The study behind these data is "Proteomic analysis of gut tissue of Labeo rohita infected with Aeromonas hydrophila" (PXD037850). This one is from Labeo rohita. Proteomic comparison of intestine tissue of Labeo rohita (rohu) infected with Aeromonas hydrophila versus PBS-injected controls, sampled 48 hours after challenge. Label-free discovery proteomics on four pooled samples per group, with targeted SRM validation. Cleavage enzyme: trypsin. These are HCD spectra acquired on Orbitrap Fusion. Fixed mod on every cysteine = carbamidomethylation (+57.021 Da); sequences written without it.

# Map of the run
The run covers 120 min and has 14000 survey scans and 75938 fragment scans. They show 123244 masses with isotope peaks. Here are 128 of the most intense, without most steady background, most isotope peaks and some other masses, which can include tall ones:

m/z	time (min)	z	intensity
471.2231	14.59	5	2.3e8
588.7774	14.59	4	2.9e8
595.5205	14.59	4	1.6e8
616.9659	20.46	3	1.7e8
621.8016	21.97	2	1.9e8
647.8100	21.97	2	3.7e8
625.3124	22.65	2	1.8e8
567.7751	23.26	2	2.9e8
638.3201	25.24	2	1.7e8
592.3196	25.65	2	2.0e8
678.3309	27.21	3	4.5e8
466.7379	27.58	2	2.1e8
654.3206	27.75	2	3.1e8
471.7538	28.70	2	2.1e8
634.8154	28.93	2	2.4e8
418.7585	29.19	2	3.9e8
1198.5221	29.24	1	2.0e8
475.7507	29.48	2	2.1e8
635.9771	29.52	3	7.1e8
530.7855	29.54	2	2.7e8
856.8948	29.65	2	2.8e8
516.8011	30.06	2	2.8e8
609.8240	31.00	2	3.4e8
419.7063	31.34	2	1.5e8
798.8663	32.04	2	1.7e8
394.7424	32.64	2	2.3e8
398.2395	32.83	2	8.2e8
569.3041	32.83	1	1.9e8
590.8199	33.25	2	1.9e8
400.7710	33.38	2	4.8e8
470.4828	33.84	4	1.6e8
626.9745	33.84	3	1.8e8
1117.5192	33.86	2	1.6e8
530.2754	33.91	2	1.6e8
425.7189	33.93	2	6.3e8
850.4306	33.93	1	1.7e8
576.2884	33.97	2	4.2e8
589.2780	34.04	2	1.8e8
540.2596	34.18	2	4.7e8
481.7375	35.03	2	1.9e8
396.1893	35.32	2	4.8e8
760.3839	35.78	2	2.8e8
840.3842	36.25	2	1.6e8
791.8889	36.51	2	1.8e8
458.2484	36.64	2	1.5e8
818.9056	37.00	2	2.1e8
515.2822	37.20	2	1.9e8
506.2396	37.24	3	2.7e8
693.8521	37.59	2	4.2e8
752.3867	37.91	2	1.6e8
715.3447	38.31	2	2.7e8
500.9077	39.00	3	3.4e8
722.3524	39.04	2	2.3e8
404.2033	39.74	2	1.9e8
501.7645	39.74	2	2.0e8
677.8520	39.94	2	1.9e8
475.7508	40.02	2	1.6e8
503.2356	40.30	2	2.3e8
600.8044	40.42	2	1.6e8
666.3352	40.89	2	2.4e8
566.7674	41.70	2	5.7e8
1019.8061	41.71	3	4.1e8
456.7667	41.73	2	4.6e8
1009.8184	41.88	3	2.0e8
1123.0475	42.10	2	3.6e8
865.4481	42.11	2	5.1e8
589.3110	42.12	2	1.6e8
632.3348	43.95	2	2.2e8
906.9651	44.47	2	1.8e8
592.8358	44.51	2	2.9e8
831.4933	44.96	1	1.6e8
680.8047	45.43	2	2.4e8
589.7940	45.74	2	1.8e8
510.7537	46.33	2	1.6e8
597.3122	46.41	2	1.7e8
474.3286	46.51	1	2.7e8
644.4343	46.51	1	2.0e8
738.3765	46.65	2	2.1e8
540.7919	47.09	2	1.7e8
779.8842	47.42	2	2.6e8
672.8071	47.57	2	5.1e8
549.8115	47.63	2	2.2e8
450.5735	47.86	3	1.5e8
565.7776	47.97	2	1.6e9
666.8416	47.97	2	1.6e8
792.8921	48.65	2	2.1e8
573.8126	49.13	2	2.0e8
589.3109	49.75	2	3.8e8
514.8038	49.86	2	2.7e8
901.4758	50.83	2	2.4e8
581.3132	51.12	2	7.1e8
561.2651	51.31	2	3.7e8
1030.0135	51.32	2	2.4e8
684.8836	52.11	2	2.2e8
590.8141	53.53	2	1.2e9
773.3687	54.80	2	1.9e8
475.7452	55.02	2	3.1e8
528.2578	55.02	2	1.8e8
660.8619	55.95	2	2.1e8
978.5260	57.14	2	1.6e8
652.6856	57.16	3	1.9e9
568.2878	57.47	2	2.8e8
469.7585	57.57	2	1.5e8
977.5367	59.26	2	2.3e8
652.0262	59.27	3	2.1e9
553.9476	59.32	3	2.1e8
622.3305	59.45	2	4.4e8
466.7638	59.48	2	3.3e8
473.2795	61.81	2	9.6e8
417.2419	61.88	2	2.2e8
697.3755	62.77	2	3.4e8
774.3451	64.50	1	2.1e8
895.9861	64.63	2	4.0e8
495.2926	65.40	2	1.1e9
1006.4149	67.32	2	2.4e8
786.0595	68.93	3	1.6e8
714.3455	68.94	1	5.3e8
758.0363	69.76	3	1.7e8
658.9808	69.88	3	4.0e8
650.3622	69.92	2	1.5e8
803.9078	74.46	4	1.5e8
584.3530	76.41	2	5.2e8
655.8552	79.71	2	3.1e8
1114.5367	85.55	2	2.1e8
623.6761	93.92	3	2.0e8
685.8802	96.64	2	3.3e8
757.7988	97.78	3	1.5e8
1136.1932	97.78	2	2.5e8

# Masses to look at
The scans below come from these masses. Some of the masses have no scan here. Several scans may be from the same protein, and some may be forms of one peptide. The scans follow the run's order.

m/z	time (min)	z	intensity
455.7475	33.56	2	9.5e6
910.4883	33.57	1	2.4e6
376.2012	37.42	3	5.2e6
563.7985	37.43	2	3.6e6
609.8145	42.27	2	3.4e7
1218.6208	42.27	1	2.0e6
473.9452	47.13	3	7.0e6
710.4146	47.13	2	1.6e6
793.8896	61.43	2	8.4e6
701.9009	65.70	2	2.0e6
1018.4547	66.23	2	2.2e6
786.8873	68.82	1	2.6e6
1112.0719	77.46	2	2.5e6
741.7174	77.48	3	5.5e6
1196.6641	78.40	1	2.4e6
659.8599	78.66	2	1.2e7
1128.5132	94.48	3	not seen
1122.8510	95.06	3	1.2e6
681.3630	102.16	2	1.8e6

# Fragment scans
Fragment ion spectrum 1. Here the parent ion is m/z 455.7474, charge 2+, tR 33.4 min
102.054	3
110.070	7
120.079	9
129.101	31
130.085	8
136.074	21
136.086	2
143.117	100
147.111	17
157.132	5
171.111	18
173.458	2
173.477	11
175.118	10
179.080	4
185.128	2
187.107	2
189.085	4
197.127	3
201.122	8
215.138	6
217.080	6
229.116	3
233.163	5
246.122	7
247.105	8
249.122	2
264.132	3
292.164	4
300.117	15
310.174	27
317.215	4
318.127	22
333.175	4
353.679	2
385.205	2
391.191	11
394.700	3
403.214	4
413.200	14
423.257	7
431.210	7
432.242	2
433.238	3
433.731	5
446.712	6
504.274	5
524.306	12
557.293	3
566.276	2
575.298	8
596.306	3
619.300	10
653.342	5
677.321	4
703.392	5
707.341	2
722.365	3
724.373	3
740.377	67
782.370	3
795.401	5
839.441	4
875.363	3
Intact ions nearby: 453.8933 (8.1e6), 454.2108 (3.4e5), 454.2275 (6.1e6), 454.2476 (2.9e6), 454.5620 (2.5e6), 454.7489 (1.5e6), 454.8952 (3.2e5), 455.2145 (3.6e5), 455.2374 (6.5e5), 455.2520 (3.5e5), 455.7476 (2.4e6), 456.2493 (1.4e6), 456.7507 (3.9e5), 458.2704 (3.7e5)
What it could be:
1. AVSETLYK, probability 99%
Protein: Uridylate-specific endoribonuclease (ROHU_011728, A0A498L5V8)
Peak assignments: y1 = 147.111, y2 = 310.174, y3 = 423.257, y4 = 524.306, y5 = 653.342, y6 = 740.377, y7 = 839.441, b2 = 171.111, y1-H2O = 129.101, y1-NH3 = 130.085, y2-H2O = 292.164, y6-H2O = 722.365, a2 = 143.117, internal VS = 187.107, internal SE-CO = 189.085, internal TL-H2O = 197.127, internal TL = 215.138, internal SE = 217.080, internal SET-H2O = 300.117, internal SET = 318.127, internal SETL = 431.210, immonium E = 102.054, immonium Y = 136.074

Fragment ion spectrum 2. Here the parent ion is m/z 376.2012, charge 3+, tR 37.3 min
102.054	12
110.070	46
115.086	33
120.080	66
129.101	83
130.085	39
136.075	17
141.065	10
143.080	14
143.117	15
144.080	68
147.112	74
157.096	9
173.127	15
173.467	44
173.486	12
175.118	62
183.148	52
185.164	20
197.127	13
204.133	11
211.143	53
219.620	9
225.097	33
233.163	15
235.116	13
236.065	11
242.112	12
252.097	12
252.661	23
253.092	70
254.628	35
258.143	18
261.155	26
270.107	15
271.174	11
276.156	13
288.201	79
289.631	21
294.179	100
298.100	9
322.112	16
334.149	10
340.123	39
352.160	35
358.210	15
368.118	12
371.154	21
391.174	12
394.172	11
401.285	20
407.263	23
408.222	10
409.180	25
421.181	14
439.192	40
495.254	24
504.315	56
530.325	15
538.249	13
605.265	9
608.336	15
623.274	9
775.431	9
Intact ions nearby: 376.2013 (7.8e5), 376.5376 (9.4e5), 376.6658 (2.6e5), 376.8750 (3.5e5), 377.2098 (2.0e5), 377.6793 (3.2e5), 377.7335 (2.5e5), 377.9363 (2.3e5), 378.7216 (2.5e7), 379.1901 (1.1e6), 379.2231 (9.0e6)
What it could be:
1. VDHSPSPLFK, probability 99%
Protein: Uridylate-specific endoribonuclease (ROHU_011728, A0A498L5V8)
Peak assignments: y1 = 147.112, y2 = 294.179, y3 = 407.263, y3++ = 204.133, y4 = 504.315, y4++ = 252.661, y7 = 775.431, b3 = 352.160, b4 = 439.192, b6 = 623.274, y1-H2O = 129.101, y1-NH3 = 130.085, b3-H2O = 334.149, b4-H2O = 421.181, b6-H2O = 605.265, internal DHS-H2O = 322.112, internal DHS = 340.123, internal PLF = 358.210, internal HSPS = 409.180, immonium H = 110.070, immonium F = 120.080

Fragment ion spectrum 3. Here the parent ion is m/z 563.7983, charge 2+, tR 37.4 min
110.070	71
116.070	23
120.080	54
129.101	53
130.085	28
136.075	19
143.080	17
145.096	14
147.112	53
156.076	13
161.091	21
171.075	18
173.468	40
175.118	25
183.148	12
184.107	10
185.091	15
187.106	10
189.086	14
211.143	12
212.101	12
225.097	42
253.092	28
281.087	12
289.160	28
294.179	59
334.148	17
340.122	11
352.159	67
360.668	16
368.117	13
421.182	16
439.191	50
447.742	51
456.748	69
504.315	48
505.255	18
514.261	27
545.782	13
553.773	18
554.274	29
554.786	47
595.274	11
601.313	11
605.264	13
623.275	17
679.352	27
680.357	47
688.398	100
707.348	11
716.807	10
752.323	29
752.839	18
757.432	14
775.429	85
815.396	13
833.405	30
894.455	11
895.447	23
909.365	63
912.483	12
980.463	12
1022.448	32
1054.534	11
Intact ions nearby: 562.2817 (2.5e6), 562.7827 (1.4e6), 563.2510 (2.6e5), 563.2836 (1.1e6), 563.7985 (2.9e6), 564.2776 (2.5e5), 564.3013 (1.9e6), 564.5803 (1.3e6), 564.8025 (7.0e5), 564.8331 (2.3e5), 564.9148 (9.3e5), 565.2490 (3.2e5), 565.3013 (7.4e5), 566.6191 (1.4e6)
Same neutral mass as scan 2, in a different charge state and at about the same time. The peaks in common include scan 2's b3, b4, b6, y1, y2, y4 and y7.
What it could be:
1. VDHSPSPLFK, probability 99%
Protein: Uridylate-specific endoribonuclease (ROHU_011728, A0A498L5V8)
Peak assignments: y1 = 147.112, y2 = 294.179, y4 = 504.315, y6 = 688.398, y7 = 775.429, y8 = 912.483, y8++ = 456.748, y9++ = 514.261, b3 = 352.159, b4 = 439.191, b6 = 623.275, b7++ = 360.668, b8 = 833.405, y1-H2O = 129.101, y1-NH3 = 130.085, y8-H2O++ = 447.742, y9-H2O++ = 505.255, b3-H2O = 334.148, b4-H2O = 421.182, b6-H2O = 605.264, b8-H2O = 815.396, a2 = 187.106, prec-H2O++ = 554.786, internal PL-CO = 183.148, internal SP = 185.091, internal PL = 211.143, internal HS = 225.097, internal DH = 253.092, internal DHS = 340.122, immonium H = 110.070, immonium F = 120.080

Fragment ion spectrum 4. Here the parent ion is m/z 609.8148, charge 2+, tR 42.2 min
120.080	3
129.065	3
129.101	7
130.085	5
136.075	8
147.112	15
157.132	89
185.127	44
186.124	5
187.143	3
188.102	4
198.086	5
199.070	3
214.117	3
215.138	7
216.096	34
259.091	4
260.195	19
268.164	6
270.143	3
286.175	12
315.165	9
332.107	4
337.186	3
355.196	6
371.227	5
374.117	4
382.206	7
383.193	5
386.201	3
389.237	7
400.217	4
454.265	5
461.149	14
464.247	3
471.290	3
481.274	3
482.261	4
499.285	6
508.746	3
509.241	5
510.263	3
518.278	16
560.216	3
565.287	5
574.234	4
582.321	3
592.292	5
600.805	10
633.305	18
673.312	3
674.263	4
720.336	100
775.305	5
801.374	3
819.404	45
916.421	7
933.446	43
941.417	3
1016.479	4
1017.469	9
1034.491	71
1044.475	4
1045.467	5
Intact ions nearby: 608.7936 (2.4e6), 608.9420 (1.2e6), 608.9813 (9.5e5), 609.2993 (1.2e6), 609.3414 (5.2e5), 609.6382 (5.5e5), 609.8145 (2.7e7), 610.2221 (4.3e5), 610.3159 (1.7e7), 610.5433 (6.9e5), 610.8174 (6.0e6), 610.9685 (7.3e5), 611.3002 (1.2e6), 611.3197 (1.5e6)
What it could be:
1. ALTNVSDEEIK, probability 99%
Protein: Uridylate-specific endoribonuclease (ROHU_011728, A0A498L5V8)
Peak assignments: y1 = 147.112, y2 = 260.195, y3 = 389.237, y4 = 518.278, y5 = 633.305, y6 = 720.336, y7 = 819.404, y8 = 933.446, y9 = 1034.491, b2 = 185.127, b3 = 286.175, b4 = 400.217, b5 = 499.285, y1-H2O = 129.101, y1-NH3 = 130.085, y3-H2O = 371.227, y8-NH3 = 916.421, y9-H2O = 1016.479, y9-NH3 = 1017.469, y9-H2O++ = 508.746, y9-NH3++ = 509.241, y10-H2O++ = 565.287, b3-H2O = 268.164, b4-H2O = 382.206, b4-NH3 = 383.193, b5-H2O = 481.274, b5-NH3 = 482.261, b9-H2O = 941.417, a2 = 157.132, a5 = 471.290, prec-H2O++ = 600.805, internal NV-CO = 186.124, internal LT-CO = 187.143, internal TN-CO = 188.102, internal TN-H2O = 198.086, internal NV = 214.117, internal LT = 215.138, internal TN = 216.096, internal EE = 259.091, internal TNV = 315.165, internal SDE = 332.107, internal DEE = 374.117, internal SDEE = 461.149

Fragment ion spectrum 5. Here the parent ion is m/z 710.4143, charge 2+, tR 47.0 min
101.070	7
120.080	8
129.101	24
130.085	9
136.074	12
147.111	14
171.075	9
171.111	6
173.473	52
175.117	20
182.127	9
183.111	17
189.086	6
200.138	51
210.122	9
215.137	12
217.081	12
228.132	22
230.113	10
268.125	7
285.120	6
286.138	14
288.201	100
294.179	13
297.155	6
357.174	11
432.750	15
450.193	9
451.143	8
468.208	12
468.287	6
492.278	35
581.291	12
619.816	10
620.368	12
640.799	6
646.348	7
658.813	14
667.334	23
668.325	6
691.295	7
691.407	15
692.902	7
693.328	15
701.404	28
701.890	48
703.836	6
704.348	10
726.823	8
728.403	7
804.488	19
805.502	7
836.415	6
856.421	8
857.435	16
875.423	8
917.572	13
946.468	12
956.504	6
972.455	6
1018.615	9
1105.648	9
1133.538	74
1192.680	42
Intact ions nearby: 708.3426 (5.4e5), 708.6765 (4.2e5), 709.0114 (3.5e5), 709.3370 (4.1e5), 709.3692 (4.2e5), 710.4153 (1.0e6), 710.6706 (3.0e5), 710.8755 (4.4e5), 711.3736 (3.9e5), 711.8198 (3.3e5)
What it could be:
1. QVSSTLLAKPTFK, probability 99%
Protein: Uridylate-specific endoribonuclease (ROHU_011728, A0A498L5V8)
Peak assignments: y1 = 147.111, y2 = 294.179, y4 = 492.278, y5 = 620.368, y6 = 691.407, y7 = 804.488, y8 = 917.572, y9 = 1018.615, y10 = 1105.648, y11 = 1192.680, b2 = 228.132, y1-H2O = 129.101, y1-NH3 = 130.085, b2-H2O = 210.122, b3-H2O = 297.155, a1 = 101.070, a2 = 200.138, prec-H2O++ = 701.404, prec-NH3++ = 701.890, immonium F = 120.080

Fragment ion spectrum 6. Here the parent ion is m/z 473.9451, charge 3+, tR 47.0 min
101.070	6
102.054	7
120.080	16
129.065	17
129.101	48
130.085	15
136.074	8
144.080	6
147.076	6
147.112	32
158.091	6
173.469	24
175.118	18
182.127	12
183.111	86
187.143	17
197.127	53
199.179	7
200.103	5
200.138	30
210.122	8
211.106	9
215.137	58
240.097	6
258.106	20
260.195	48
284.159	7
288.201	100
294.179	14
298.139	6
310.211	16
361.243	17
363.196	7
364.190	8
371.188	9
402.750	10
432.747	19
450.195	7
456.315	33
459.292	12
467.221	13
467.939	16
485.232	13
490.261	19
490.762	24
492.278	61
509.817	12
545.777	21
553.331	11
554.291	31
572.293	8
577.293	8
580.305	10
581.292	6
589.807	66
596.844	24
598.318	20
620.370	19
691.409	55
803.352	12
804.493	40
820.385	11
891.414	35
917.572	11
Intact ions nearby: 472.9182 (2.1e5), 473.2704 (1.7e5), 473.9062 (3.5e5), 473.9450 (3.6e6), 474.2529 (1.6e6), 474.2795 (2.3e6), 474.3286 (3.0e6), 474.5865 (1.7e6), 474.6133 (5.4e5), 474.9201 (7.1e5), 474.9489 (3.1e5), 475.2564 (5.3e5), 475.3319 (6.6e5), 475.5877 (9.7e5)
The same neutral mass as scan 5, in a different charge state and at about the same time. Shared peaks include scan 5's y1, y2, y4, y5, y6, y7 and y8.
What it could be:
1. QVSSTLLAKPTFK, probability 99%
Protein: Uridylate-specific endoribonuclease (ROHU_011728, A0A498L5V8)
Peak assignments: y1 = 147.112, y2 = 294.179, y4 = 492.278, y5 = 620.370, y6 = 691.409, y7 = 804.493, y7++ = 402.750, y8 = 917.572, y8++ = 459.292, y9++ = 509.817, y10++ = 553.331, y11++ = 596.844, y1-H2O = 129.101, y1-NH3 = 130.085, b2-H2O = 210.122, b2-NH3 = 211.106, b3-NH3 = 298.139, b5-H2O = 485.232, b6-H2O = 598.318, a1 = 101.070, a2 = 200.138, prec-H2O+++ = 467.939, immonium F = 120.080

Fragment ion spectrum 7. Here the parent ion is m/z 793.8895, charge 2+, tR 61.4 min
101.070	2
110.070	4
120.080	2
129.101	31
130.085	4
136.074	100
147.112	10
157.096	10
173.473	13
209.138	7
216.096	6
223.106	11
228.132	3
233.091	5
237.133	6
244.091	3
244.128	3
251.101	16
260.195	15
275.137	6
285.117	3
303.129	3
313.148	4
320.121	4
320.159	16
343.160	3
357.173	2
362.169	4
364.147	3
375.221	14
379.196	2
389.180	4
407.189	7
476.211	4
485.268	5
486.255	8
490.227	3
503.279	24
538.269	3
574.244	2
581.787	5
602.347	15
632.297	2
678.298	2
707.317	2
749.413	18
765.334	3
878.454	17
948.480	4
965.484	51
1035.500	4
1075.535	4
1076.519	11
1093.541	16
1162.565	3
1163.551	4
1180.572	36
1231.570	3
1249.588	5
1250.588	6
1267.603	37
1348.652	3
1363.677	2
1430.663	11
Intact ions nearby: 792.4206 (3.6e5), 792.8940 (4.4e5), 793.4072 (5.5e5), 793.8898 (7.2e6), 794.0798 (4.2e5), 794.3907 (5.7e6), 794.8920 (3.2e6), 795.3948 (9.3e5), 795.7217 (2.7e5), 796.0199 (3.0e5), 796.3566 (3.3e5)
What it could be:
1. GVYSSQSEFVQDLK, probability 99%
Protein: Uridylate-specific endoribonuclease (ROHU_011728, A0A498L5V8)
Peak assignments: y1 = 147.112, y2 = 260.195, y3 = 375.221, y4 = 503.279, y5 = 602.347, y6 = 749.413, y7 = 878.454, y8 = 965.484, y9 = 1093.541, y10 = 1180.572, y11 = 1267.603, y12 = 1430.663, b2 = 157.096, b3 = 320.159, b4 = 407.189, y1-NH3 = 130.085, y4-H2O = 485.268, y4-NH3 = 486.255, y9-H2O = 1075.535, y9-NH3 = 1076.519, y9-H2O++ = 538.269, y10-H2O = 1162.565, y10-NH3 = 1163.551, y10-H2O++ = 581.787, y11-H2O = 1249.588, y11-NH3 = 1250.588, y12-NH3++ = 707.317, b4-H2O = 389.180, b5-H2O = 476.211, a2 = 129.101, a4 = 379.196, internal SQ = 216.096, internal YS-CO = 223.106, internal VQ = 228.132, internal YS-H2O = 233.091, internal QD = 244.091, internal YS = 251.101, internal SSQ-H2O = 285.117, internal SSQ = 303.129, internal VQD = 343.160, internal QDL = 357.173, internal SEF = 364.147, internal FVQD = 490.227, immonium Q = 101.070, immonium F = 120.080, immonium Y = 136.074

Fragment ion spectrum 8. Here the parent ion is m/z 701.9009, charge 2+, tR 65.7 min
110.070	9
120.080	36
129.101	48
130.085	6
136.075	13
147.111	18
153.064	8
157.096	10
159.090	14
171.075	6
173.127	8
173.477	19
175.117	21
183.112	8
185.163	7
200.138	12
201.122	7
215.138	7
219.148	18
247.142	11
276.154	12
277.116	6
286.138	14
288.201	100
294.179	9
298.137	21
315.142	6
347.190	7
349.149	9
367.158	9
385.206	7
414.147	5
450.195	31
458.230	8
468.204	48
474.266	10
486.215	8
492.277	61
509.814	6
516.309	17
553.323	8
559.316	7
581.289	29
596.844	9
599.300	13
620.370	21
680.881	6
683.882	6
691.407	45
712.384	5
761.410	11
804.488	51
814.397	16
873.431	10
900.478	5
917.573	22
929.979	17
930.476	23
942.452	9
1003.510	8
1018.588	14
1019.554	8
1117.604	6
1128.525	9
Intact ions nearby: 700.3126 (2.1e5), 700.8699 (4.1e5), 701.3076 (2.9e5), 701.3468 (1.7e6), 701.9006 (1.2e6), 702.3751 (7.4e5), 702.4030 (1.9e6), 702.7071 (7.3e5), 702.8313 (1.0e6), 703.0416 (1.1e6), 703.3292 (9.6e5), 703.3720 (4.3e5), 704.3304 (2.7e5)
Relative to scan 6, this peptide measures about 17.03 Da lighter. Recurring here: that scan's y2, y4, y5, y6, y7, y8, y9++ and y11++.
What it could be:
1. [Gln->pyro-Glu]-QVSSTLLAKPTFK, probability 99%
Protein: Uridylate-specific endoribonuclease (ROHU_011728, A0A498L5V8)
Peak assignments: y1 = 147.111, y2 = 294.179, y4 = 492.277, y5 = 620.370, y6 = 691.407, y7 = 804.488, y8 = 917.573, y9++ = 509.814, y11++ = 596.844, b3 = 298.137, b5 = 486.215, b6 = 599.300, b7 = 712.384, y1-H2O = 129.101, y1-NH3 = 130.085, y4-H2O = 474.266, b4-H2O = 367.158, b5-H2O = 468.204, b6-H2O = 581.289, a2 = 183.112, internal AK = 200.138, internal TL = 215.138, immonium F = 120.080

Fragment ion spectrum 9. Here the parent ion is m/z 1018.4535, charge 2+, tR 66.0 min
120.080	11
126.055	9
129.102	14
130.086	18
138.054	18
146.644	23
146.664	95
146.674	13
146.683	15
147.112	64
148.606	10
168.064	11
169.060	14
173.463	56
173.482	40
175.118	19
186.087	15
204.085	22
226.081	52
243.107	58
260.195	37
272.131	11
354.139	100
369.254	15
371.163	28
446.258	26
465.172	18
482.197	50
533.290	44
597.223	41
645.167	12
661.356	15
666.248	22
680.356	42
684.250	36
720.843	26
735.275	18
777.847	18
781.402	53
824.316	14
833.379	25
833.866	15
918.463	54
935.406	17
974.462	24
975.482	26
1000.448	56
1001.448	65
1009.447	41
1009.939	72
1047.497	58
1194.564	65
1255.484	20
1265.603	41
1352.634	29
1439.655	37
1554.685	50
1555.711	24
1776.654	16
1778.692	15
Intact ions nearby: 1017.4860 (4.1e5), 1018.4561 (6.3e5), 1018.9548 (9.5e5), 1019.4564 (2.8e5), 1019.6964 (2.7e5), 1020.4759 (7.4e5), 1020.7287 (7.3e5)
What it could be:
1. ANGQQ[Ammonia-loss]DSSAFEHTFSGEIK, probability 65%
2. ANGQ[Ammonia-loss]QDSSAFEHTFSGEIK, probability 5%
Protein: Uridylate-specific endoribonuclease (ROHU_011728, A0A498L5V8), if the peptide is right
Peak assignments, assuming the first: y1 = 147.112, y2 = 260.195, y4 = 446.258, y5 = 533.290, y6 = 680.356, y7 = 781.402, y8 = 918.463, y9 = 1047.497, y10 = 1194.564, y11 = 1265.603, y12 = 1352.634, y13 = 1439.655, y14 = 1554.685, y14++ = 777.847, y15++ = 833.379, b2 = 186.087, b3 = 243.107, b4 = 371.163, b5 = 482.197, b6 = 597.223, b7 = 684.250, b12 = 1255.484, y1-H2O = 129.102, y1-NH3 = 130.086, b2-NH3 = 169.060, b3-NH3 = 226.081, b4-NH3 = 354.139, b5-NH3 = 465.172, b7-H2O = 666.248, b9-H2O = 824.316, prec-H2O++ = 1009.447, prec-NH3++ = 1009.939, immonium F = 120.080

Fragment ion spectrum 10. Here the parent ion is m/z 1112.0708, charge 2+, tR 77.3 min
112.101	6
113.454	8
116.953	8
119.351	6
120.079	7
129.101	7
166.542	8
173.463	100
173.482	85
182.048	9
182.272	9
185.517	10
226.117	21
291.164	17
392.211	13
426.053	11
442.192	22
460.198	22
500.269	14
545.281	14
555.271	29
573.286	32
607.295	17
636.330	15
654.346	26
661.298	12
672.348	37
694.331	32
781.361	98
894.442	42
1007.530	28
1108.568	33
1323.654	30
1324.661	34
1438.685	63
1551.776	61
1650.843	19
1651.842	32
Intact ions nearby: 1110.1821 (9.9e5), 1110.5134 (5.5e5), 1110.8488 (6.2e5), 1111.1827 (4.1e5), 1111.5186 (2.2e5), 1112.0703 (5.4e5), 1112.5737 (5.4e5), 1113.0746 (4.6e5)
What it could be:
1. ATASELVIDSQTLISSSQTGSK, probability 99%
Protein: Uridylate-specific endoribonuclease (ROHU_011728, A0A498L5V8)
Peak assignments: y3 = 291.164, y4 = 392.211, y6 = 607.295, y7 = 694.331, y8 = 781.361, y9 = 894.442, y10 = 1007.530, y11 = 1108.568, y13 = 1323.654, y14 = 1438.685, y15 = 1551.776, y16 = 1650.843, b5 = 460.198, b6 = 573.286, b7 = 672.348, y1-H2O = 129.101, b3-H2O = 226.117, b5-H2O = 442.192, b6-H2O = 555.271, b7-H2O = 654.346, y13 isotope = 1324.661, y16 isotope = 1651.842

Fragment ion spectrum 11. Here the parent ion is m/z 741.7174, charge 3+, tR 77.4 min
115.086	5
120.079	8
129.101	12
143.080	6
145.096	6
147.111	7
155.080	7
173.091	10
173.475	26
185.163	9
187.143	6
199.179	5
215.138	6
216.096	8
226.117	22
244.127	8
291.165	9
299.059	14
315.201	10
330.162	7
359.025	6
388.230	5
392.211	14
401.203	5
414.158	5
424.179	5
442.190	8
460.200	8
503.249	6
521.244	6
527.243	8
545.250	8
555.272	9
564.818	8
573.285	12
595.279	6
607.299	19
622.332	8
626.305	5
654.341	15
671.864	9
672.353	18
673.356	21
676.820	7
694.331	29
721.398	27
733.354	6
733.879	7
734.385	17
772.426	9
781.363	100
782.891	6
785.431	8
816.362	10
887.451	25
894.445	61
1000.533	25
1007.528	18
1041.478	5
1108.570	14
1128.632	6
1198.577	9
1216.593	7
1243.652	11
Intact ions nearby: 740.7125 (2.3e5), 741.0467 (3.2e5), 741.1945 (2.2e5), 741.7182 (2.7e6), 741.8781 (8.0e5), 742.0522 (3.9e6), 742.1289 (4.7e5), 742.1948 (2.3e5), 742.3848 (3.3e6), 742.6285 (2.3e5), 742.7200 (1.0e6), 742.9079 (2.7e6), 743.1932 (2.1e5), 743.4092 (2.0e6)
Same neutral mass as scan 10, at another charge and at about the same time. The peaks in common include that scan's y3, y4, y6, y7, y8, y9, y10 and y11.
What it could be:
1. ATASELVIDSQTLISSSQTGSK, probability 99%
Protein: Uridylate-specific endoribonuclease (ROHU_011728, A0A498L5V8)
Peak assignments: y1 = 147.111, y3 = 291.165, y4 = 392.211, y6 = 607.299, y7 = 694.331, y8 = 781.363, y9 = 894.445, y10 = 1007.528, y11 = 1108.570, b2 = 173.091, b3 = 244.127, b5 = 460.200, b6 = 573.285, b7 = 672.353, b8 = 785.431, b12 = 1216.593, y1-H2O = 129.101, b2-H2O = 155.080, b3-H2O = 226.117, b5-H2O = 442.190, b6-H2O = 555.272, b7-H2O = 654.341, b12-H2O = 1198.577, a2 = 145.096, internal TL-CO = 187.143, internal TL = 215.138, internal SQ = 216.096, internal SEL = 330.162, internal ASEL = 401.203

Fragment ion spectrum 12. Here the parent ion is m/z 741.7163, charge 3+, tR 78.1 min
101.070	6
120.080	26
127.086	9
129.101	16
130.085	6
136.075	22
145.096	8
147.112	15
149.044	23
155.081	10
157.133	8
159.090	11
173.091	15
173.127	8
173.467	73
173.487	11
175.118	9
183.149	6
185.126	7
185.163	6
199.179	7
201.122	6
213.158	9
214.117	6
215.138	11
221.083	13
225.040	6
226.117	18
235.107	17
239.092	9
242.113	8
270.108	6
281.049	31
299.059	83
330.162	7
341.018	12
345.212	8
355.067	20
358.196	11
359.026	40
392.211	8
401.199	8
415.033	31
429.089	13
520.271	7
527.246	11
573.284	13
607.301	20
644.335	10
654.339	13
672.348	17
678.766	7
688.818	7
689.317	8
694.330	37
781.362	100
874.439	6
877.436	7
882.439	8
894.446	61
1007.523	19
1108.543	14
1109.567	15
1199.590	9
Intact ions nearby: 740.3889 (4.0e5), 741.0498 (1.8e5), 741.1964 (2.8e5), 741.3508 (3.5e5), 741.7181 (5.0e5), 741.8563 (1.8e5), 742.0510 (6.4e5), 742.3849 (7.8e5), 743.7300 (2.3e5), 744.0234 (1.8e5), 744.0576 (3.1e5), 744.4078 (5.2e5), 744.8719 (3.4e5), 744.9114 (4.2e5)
Same neutral mass as scan 10, at another charge. Recurring here: scan 10's b6, b7, y4, y6, y7, y8, y9 and y10.
What it could be:
1. ATASELVIDSQTLISSSQTGSK, probability 99%
Protein: Uridylate-specific endoribonuclease (ROHU_011728, A0A498L5V8)
Peak assignments: y1 = 147.112, y4 = 392.211, y5 = 520.271, y6 = 607.301, y7 = 694.330, y8 = 781.362, y9 = 894.446, y10 = 1007.523, b2 = 173.091, b6 = 573.284, b7 = 672.348, y1-H2O = 129.101, y1-NH3 = 130.085, b2-H2O = 155.081, b3-H2O = 226.117, b7-H2O = 654.339, a2 = 145.096, internal SEL = 330.162, internal ASEL = 401.199, immonium Q = 101.070

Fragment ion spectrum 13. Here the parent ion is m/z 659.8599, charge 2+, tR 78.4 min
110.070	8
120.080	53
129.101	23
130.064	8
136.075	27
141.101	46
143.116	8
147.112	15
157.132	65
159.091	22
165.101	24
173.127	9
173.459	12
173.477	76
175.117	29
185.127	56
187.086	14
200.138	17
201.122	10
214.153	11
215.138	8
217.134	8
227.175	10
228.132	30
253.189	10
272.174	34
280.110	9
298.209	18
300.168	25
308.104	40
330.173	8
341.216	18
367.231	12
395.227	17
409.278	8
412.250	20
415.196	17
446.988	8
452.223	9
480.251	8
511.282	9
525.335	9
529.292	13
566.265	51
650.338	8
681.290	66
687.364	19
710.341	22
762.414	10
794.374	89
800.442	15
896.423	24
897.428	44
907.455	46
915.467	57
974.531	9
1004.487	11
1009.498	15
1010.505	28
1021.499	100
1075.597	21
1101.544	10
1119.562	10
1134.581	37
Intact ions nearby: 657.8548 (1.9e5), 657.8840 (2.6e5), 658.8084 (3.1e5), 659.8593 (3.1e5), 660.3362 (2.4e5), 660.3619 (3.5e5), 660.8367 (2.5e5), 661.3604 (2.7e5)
What it could be:
1. ALLNLLDNYNR, probability 99%
Protein: Uridylate-specific endoribonuclease (ROHU_011728, A0A498L5V8)
Peak assignments: y1 = 175.117, y3 = 452.223, y4 = 566.265, y5 = 681.290, y6 = 794.374, y7 = 907.455, y8 = 1021.499, y9 = 1134.581, b2 = 185.127, b3 = 298.209, b4 = 412.250, b5 = 525.335, b4-NH3 = 395.227, a2 = 157.132, internal LN-CO = 200.138, internal LL = 227.175, internal LN = 228.132, internal LLN = 341.216, immonium Y = 136.075

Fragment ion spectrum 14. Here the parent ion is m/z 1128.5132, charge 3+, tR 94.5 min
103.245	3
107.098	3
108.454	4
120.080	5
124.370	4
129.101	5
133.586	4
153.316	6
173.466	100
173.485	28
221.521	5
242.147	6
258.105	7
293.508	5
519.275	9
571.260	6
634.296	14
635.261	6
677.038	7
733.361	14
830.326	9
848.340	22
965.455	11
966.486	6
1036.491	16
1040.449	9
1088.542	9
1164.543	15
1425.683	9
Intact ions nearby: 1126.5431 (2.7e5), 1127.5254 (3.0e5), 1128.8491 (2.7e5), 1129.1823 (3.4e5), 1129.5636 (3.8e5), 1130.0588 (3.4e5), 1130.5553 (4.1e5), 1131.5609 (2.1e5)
What it could be:
1. M[Oxidation]TGQAEDVPALEEQEQDAFLQATMVDTDVGK at M+1, probability 40%
2. M[Oxidation]TGQAEDVPALEEQEQ[Deamidated]DAFLQATMVDTDVGK, probability 10%
3. M[Oxidation]TGQAEDVPALEEQ[Deamidated]EQDAFLQATMVDTDVGK, probability 5%
Protein: Uridylate-specific endoribonuclease (ROHU_011728, A0A498L5V8), if the peptide is right
Peak assignments, assuming the first: y5 = 519.275, y6 = 634.296, y7 = 733.361, y9 = 965.455, y10 = 1036.491, y11 = 1164.543, b8 = 848.340, y1-H2O = 129.101, b8-H2O = 830.326, immonium F = 120.080

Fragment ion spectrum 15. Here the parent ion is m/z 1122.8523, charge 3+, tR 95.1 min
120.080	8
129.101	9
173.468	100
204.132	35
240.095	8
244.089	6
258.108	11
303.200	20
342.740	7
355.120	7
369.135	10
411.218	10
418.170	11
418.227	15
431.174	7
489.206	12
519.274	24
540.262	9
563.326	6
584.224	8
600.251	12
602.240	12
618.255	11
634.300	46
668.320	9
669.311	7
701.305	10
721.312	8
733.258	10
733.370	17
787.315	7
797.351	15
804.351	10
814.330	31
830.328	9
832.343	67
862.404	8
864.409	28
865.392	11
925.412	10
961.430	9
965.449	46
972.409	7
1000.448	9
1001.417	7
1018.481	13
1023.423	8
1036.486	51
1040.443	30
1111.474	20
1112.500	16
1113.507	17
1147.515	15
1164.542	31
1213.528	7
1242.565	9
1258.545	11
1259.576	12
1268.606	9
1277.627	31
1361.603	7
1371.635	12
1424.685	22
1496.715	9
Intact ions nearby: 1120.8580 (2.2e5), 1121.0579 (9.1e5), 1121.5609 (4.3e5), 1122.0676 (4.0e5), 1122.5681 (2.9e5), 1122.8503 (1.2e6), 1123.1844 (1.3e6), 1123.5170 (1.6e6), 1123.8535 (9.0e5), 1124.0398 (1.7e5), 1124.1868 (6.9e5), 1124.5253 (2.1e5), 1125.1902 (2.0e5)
What it could be:
1. MTGQAEDVPALEEQEQDAFLQATMVDTDVGK, probability 99%
Protein: Uridylate-specific endoribonuclease (ROHU_011728, A0A498L5V8)
Peak assignments: y2 = 204.132, y3 = 303.200, y4 = 418.227, y5 = 519.274, y6 = 634.300, y7 = 733.370, y8 = 864.409, y9 = 965.449, y10 = 1036.486, y11 = 1164.542, y12 = 1277.627, y13 = 1424.685, b4 = 418.170, b5 = 489.206, b6 = 618.255, b8 = 832.343, b10 = 1000.448, b11 = 1113.507, b12 = 1242.565, y1-H2O = 129.101, y10-H2O = 1018.481, y11-NH3 = 1147.515, y17-H2O++ = 925.412, y23-NH3++ = 1259.576, b6-H2O = 600.251, b8-H2O = 814.330, a8 = 804.351, internal EQ-H2O = 240.095, internal QD = 244.089, internal EQ = 258.108, internal PALE = 411.218, internal VDTD = 431.174, internal PALEE = 540.262, internal PALEEQ = 668.320, immonium F = 120.080

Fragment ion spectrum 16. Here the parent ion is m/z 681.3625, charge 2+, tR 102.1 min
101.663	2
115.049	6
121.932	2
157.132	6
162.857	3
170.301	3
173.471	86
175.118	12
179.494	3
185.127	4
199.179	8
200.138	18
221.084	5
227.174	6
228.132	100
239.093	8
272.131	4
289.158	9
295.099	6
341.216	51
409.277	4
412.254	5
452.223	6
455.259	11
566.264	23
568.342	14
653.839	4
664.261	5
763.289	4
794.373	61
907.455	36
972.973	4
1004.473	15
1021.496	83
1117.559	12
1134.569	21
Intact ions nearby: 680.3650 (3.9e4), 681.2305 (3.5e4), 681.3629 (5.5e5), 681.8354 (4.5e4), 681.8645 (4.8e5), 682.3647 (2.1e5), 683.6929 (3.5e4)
Compared with scan 13, the neutral mass is about 43.01 Da heavier. Recurring here: scan 13's y1, y3, y4, y6, y7 and y8. Moved by the same mass: that scan's b2 to 228.132, b3 to 341.216, b4 to 455.259, b5 to 568.342.
What it could be:
1. [Carbamyl]-ALLNLLDNYNR, probability 90%
Protein: Uridylate-specific endoribonuclease (ROHU_011728, A0A498L5V8)
Peak assignments: y1 = 175.118, y2 = 289.158, y3 = 452.223, y4 = 566.264, y6 = 794.373, y7 = 907.455, y8 = 1021.496, b1 = 115.049, b2 = 228.132, b3 = 341.216, b4 = 455.259, b5 = 568.342, y2-NH3 = 272.131, y5-NH3 = 664.261, y8-NH3 = 1004.473, y9-NH3 = 1117.559, a2 = 200.138, internal LL-CO = 199.179, internal LL = 227.174

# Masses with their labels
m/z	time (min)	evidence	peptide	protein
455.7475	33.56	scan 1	AVSETLYK	Uridylate-specific endoribonuclease (A0A498L5V8)
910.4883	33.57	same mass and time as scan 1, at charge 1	AVSETLYK	Uridylate-specific endoribonuclease (A0A498L5V8)
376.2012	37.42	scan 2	VDHSPSPLFK	Uridylate-specific endoribonuclease (A0A498L5V8)
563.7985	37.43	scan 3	VDHSPSPLFK	Uridylate-specific endoribonuclease (A0A498L5V8)
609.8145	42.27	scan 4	ALTNVSDEEIK	Uridylate-specific endoribonuclease (A0A498L5V8)
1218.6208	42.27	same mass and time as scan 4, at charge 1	ALTNVSDEEIK	Uridylate-specific endoribonuclease (A0A498L5V8)
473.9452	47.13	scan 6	QVSSTLLAKPTFK	Uridylate-specific endoribonuclease (A0A498L5V8)
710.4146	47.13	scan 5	QVSSTLLAKPTFK	Uridylate-specific endoribonuclease (A0A498L5V8)
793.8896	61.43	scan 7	GVYSSQSEFVQDLK	Uridylate-specific endoribonuclease (A0A498L5V8)
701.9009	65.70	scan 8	[Gln->pyro-Glu]-QVSSTLLAKPTFK	Uridylate-specific endoribonuclease (A0A498L5V8)
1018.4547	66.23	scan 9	ANGQQ[Ammonia-loss]DSSAFEHTFSGEIK (uncertain)	Uridylate-specific endoribonuclease (A0A498L5V8), if the peptide is right
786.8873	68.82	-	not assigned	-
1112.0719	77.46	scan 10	ATASELVIDSQTLISSSQTGSK	Uridylate-specific endoribonuclease (A0A498L5V8)
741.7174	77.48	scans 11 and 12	ATASELVIDSQTLISSSQTGSK	Uridylate-specific endoribonuclease (A0A498L5V8)
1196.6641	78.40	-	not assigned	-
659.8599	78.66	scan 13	ALLNLLDNYNR	Uridylate-specific endoribonuclease (A0A498L5V8)
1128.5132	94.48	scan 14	M[Oxidation]TGQAEDVPALEEQEQDAFLQATMVDTDVGK at M+1 (only a guess)	Uridylate-specific endoribonuclease (A0A498L5V8), if the peptide is right
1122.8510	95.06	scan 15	MTGQAEDVPALEEQEQDAFLQATMVDTDVGK	Uridylate-specific endoribonuclease (A0A498L5V8)
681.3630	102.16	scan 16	[Carbamyl]-ALLNLLDNYNR	Uridylate-specific endoribonuclease (A0A498L5V8)

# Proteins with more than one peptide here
- Scans 1, 2, 3, 4, 5, 6, 7, 8, 10, 11, 12, 13, 15 and 16: 8 peptides of Uridylate-specific endoribonuclease (ROHU_011728, A0A498L5V8). These scans cover residues 74-92, 98-184 and 194-207 of its 352 residues. Scans 9 and 14 may belong here too.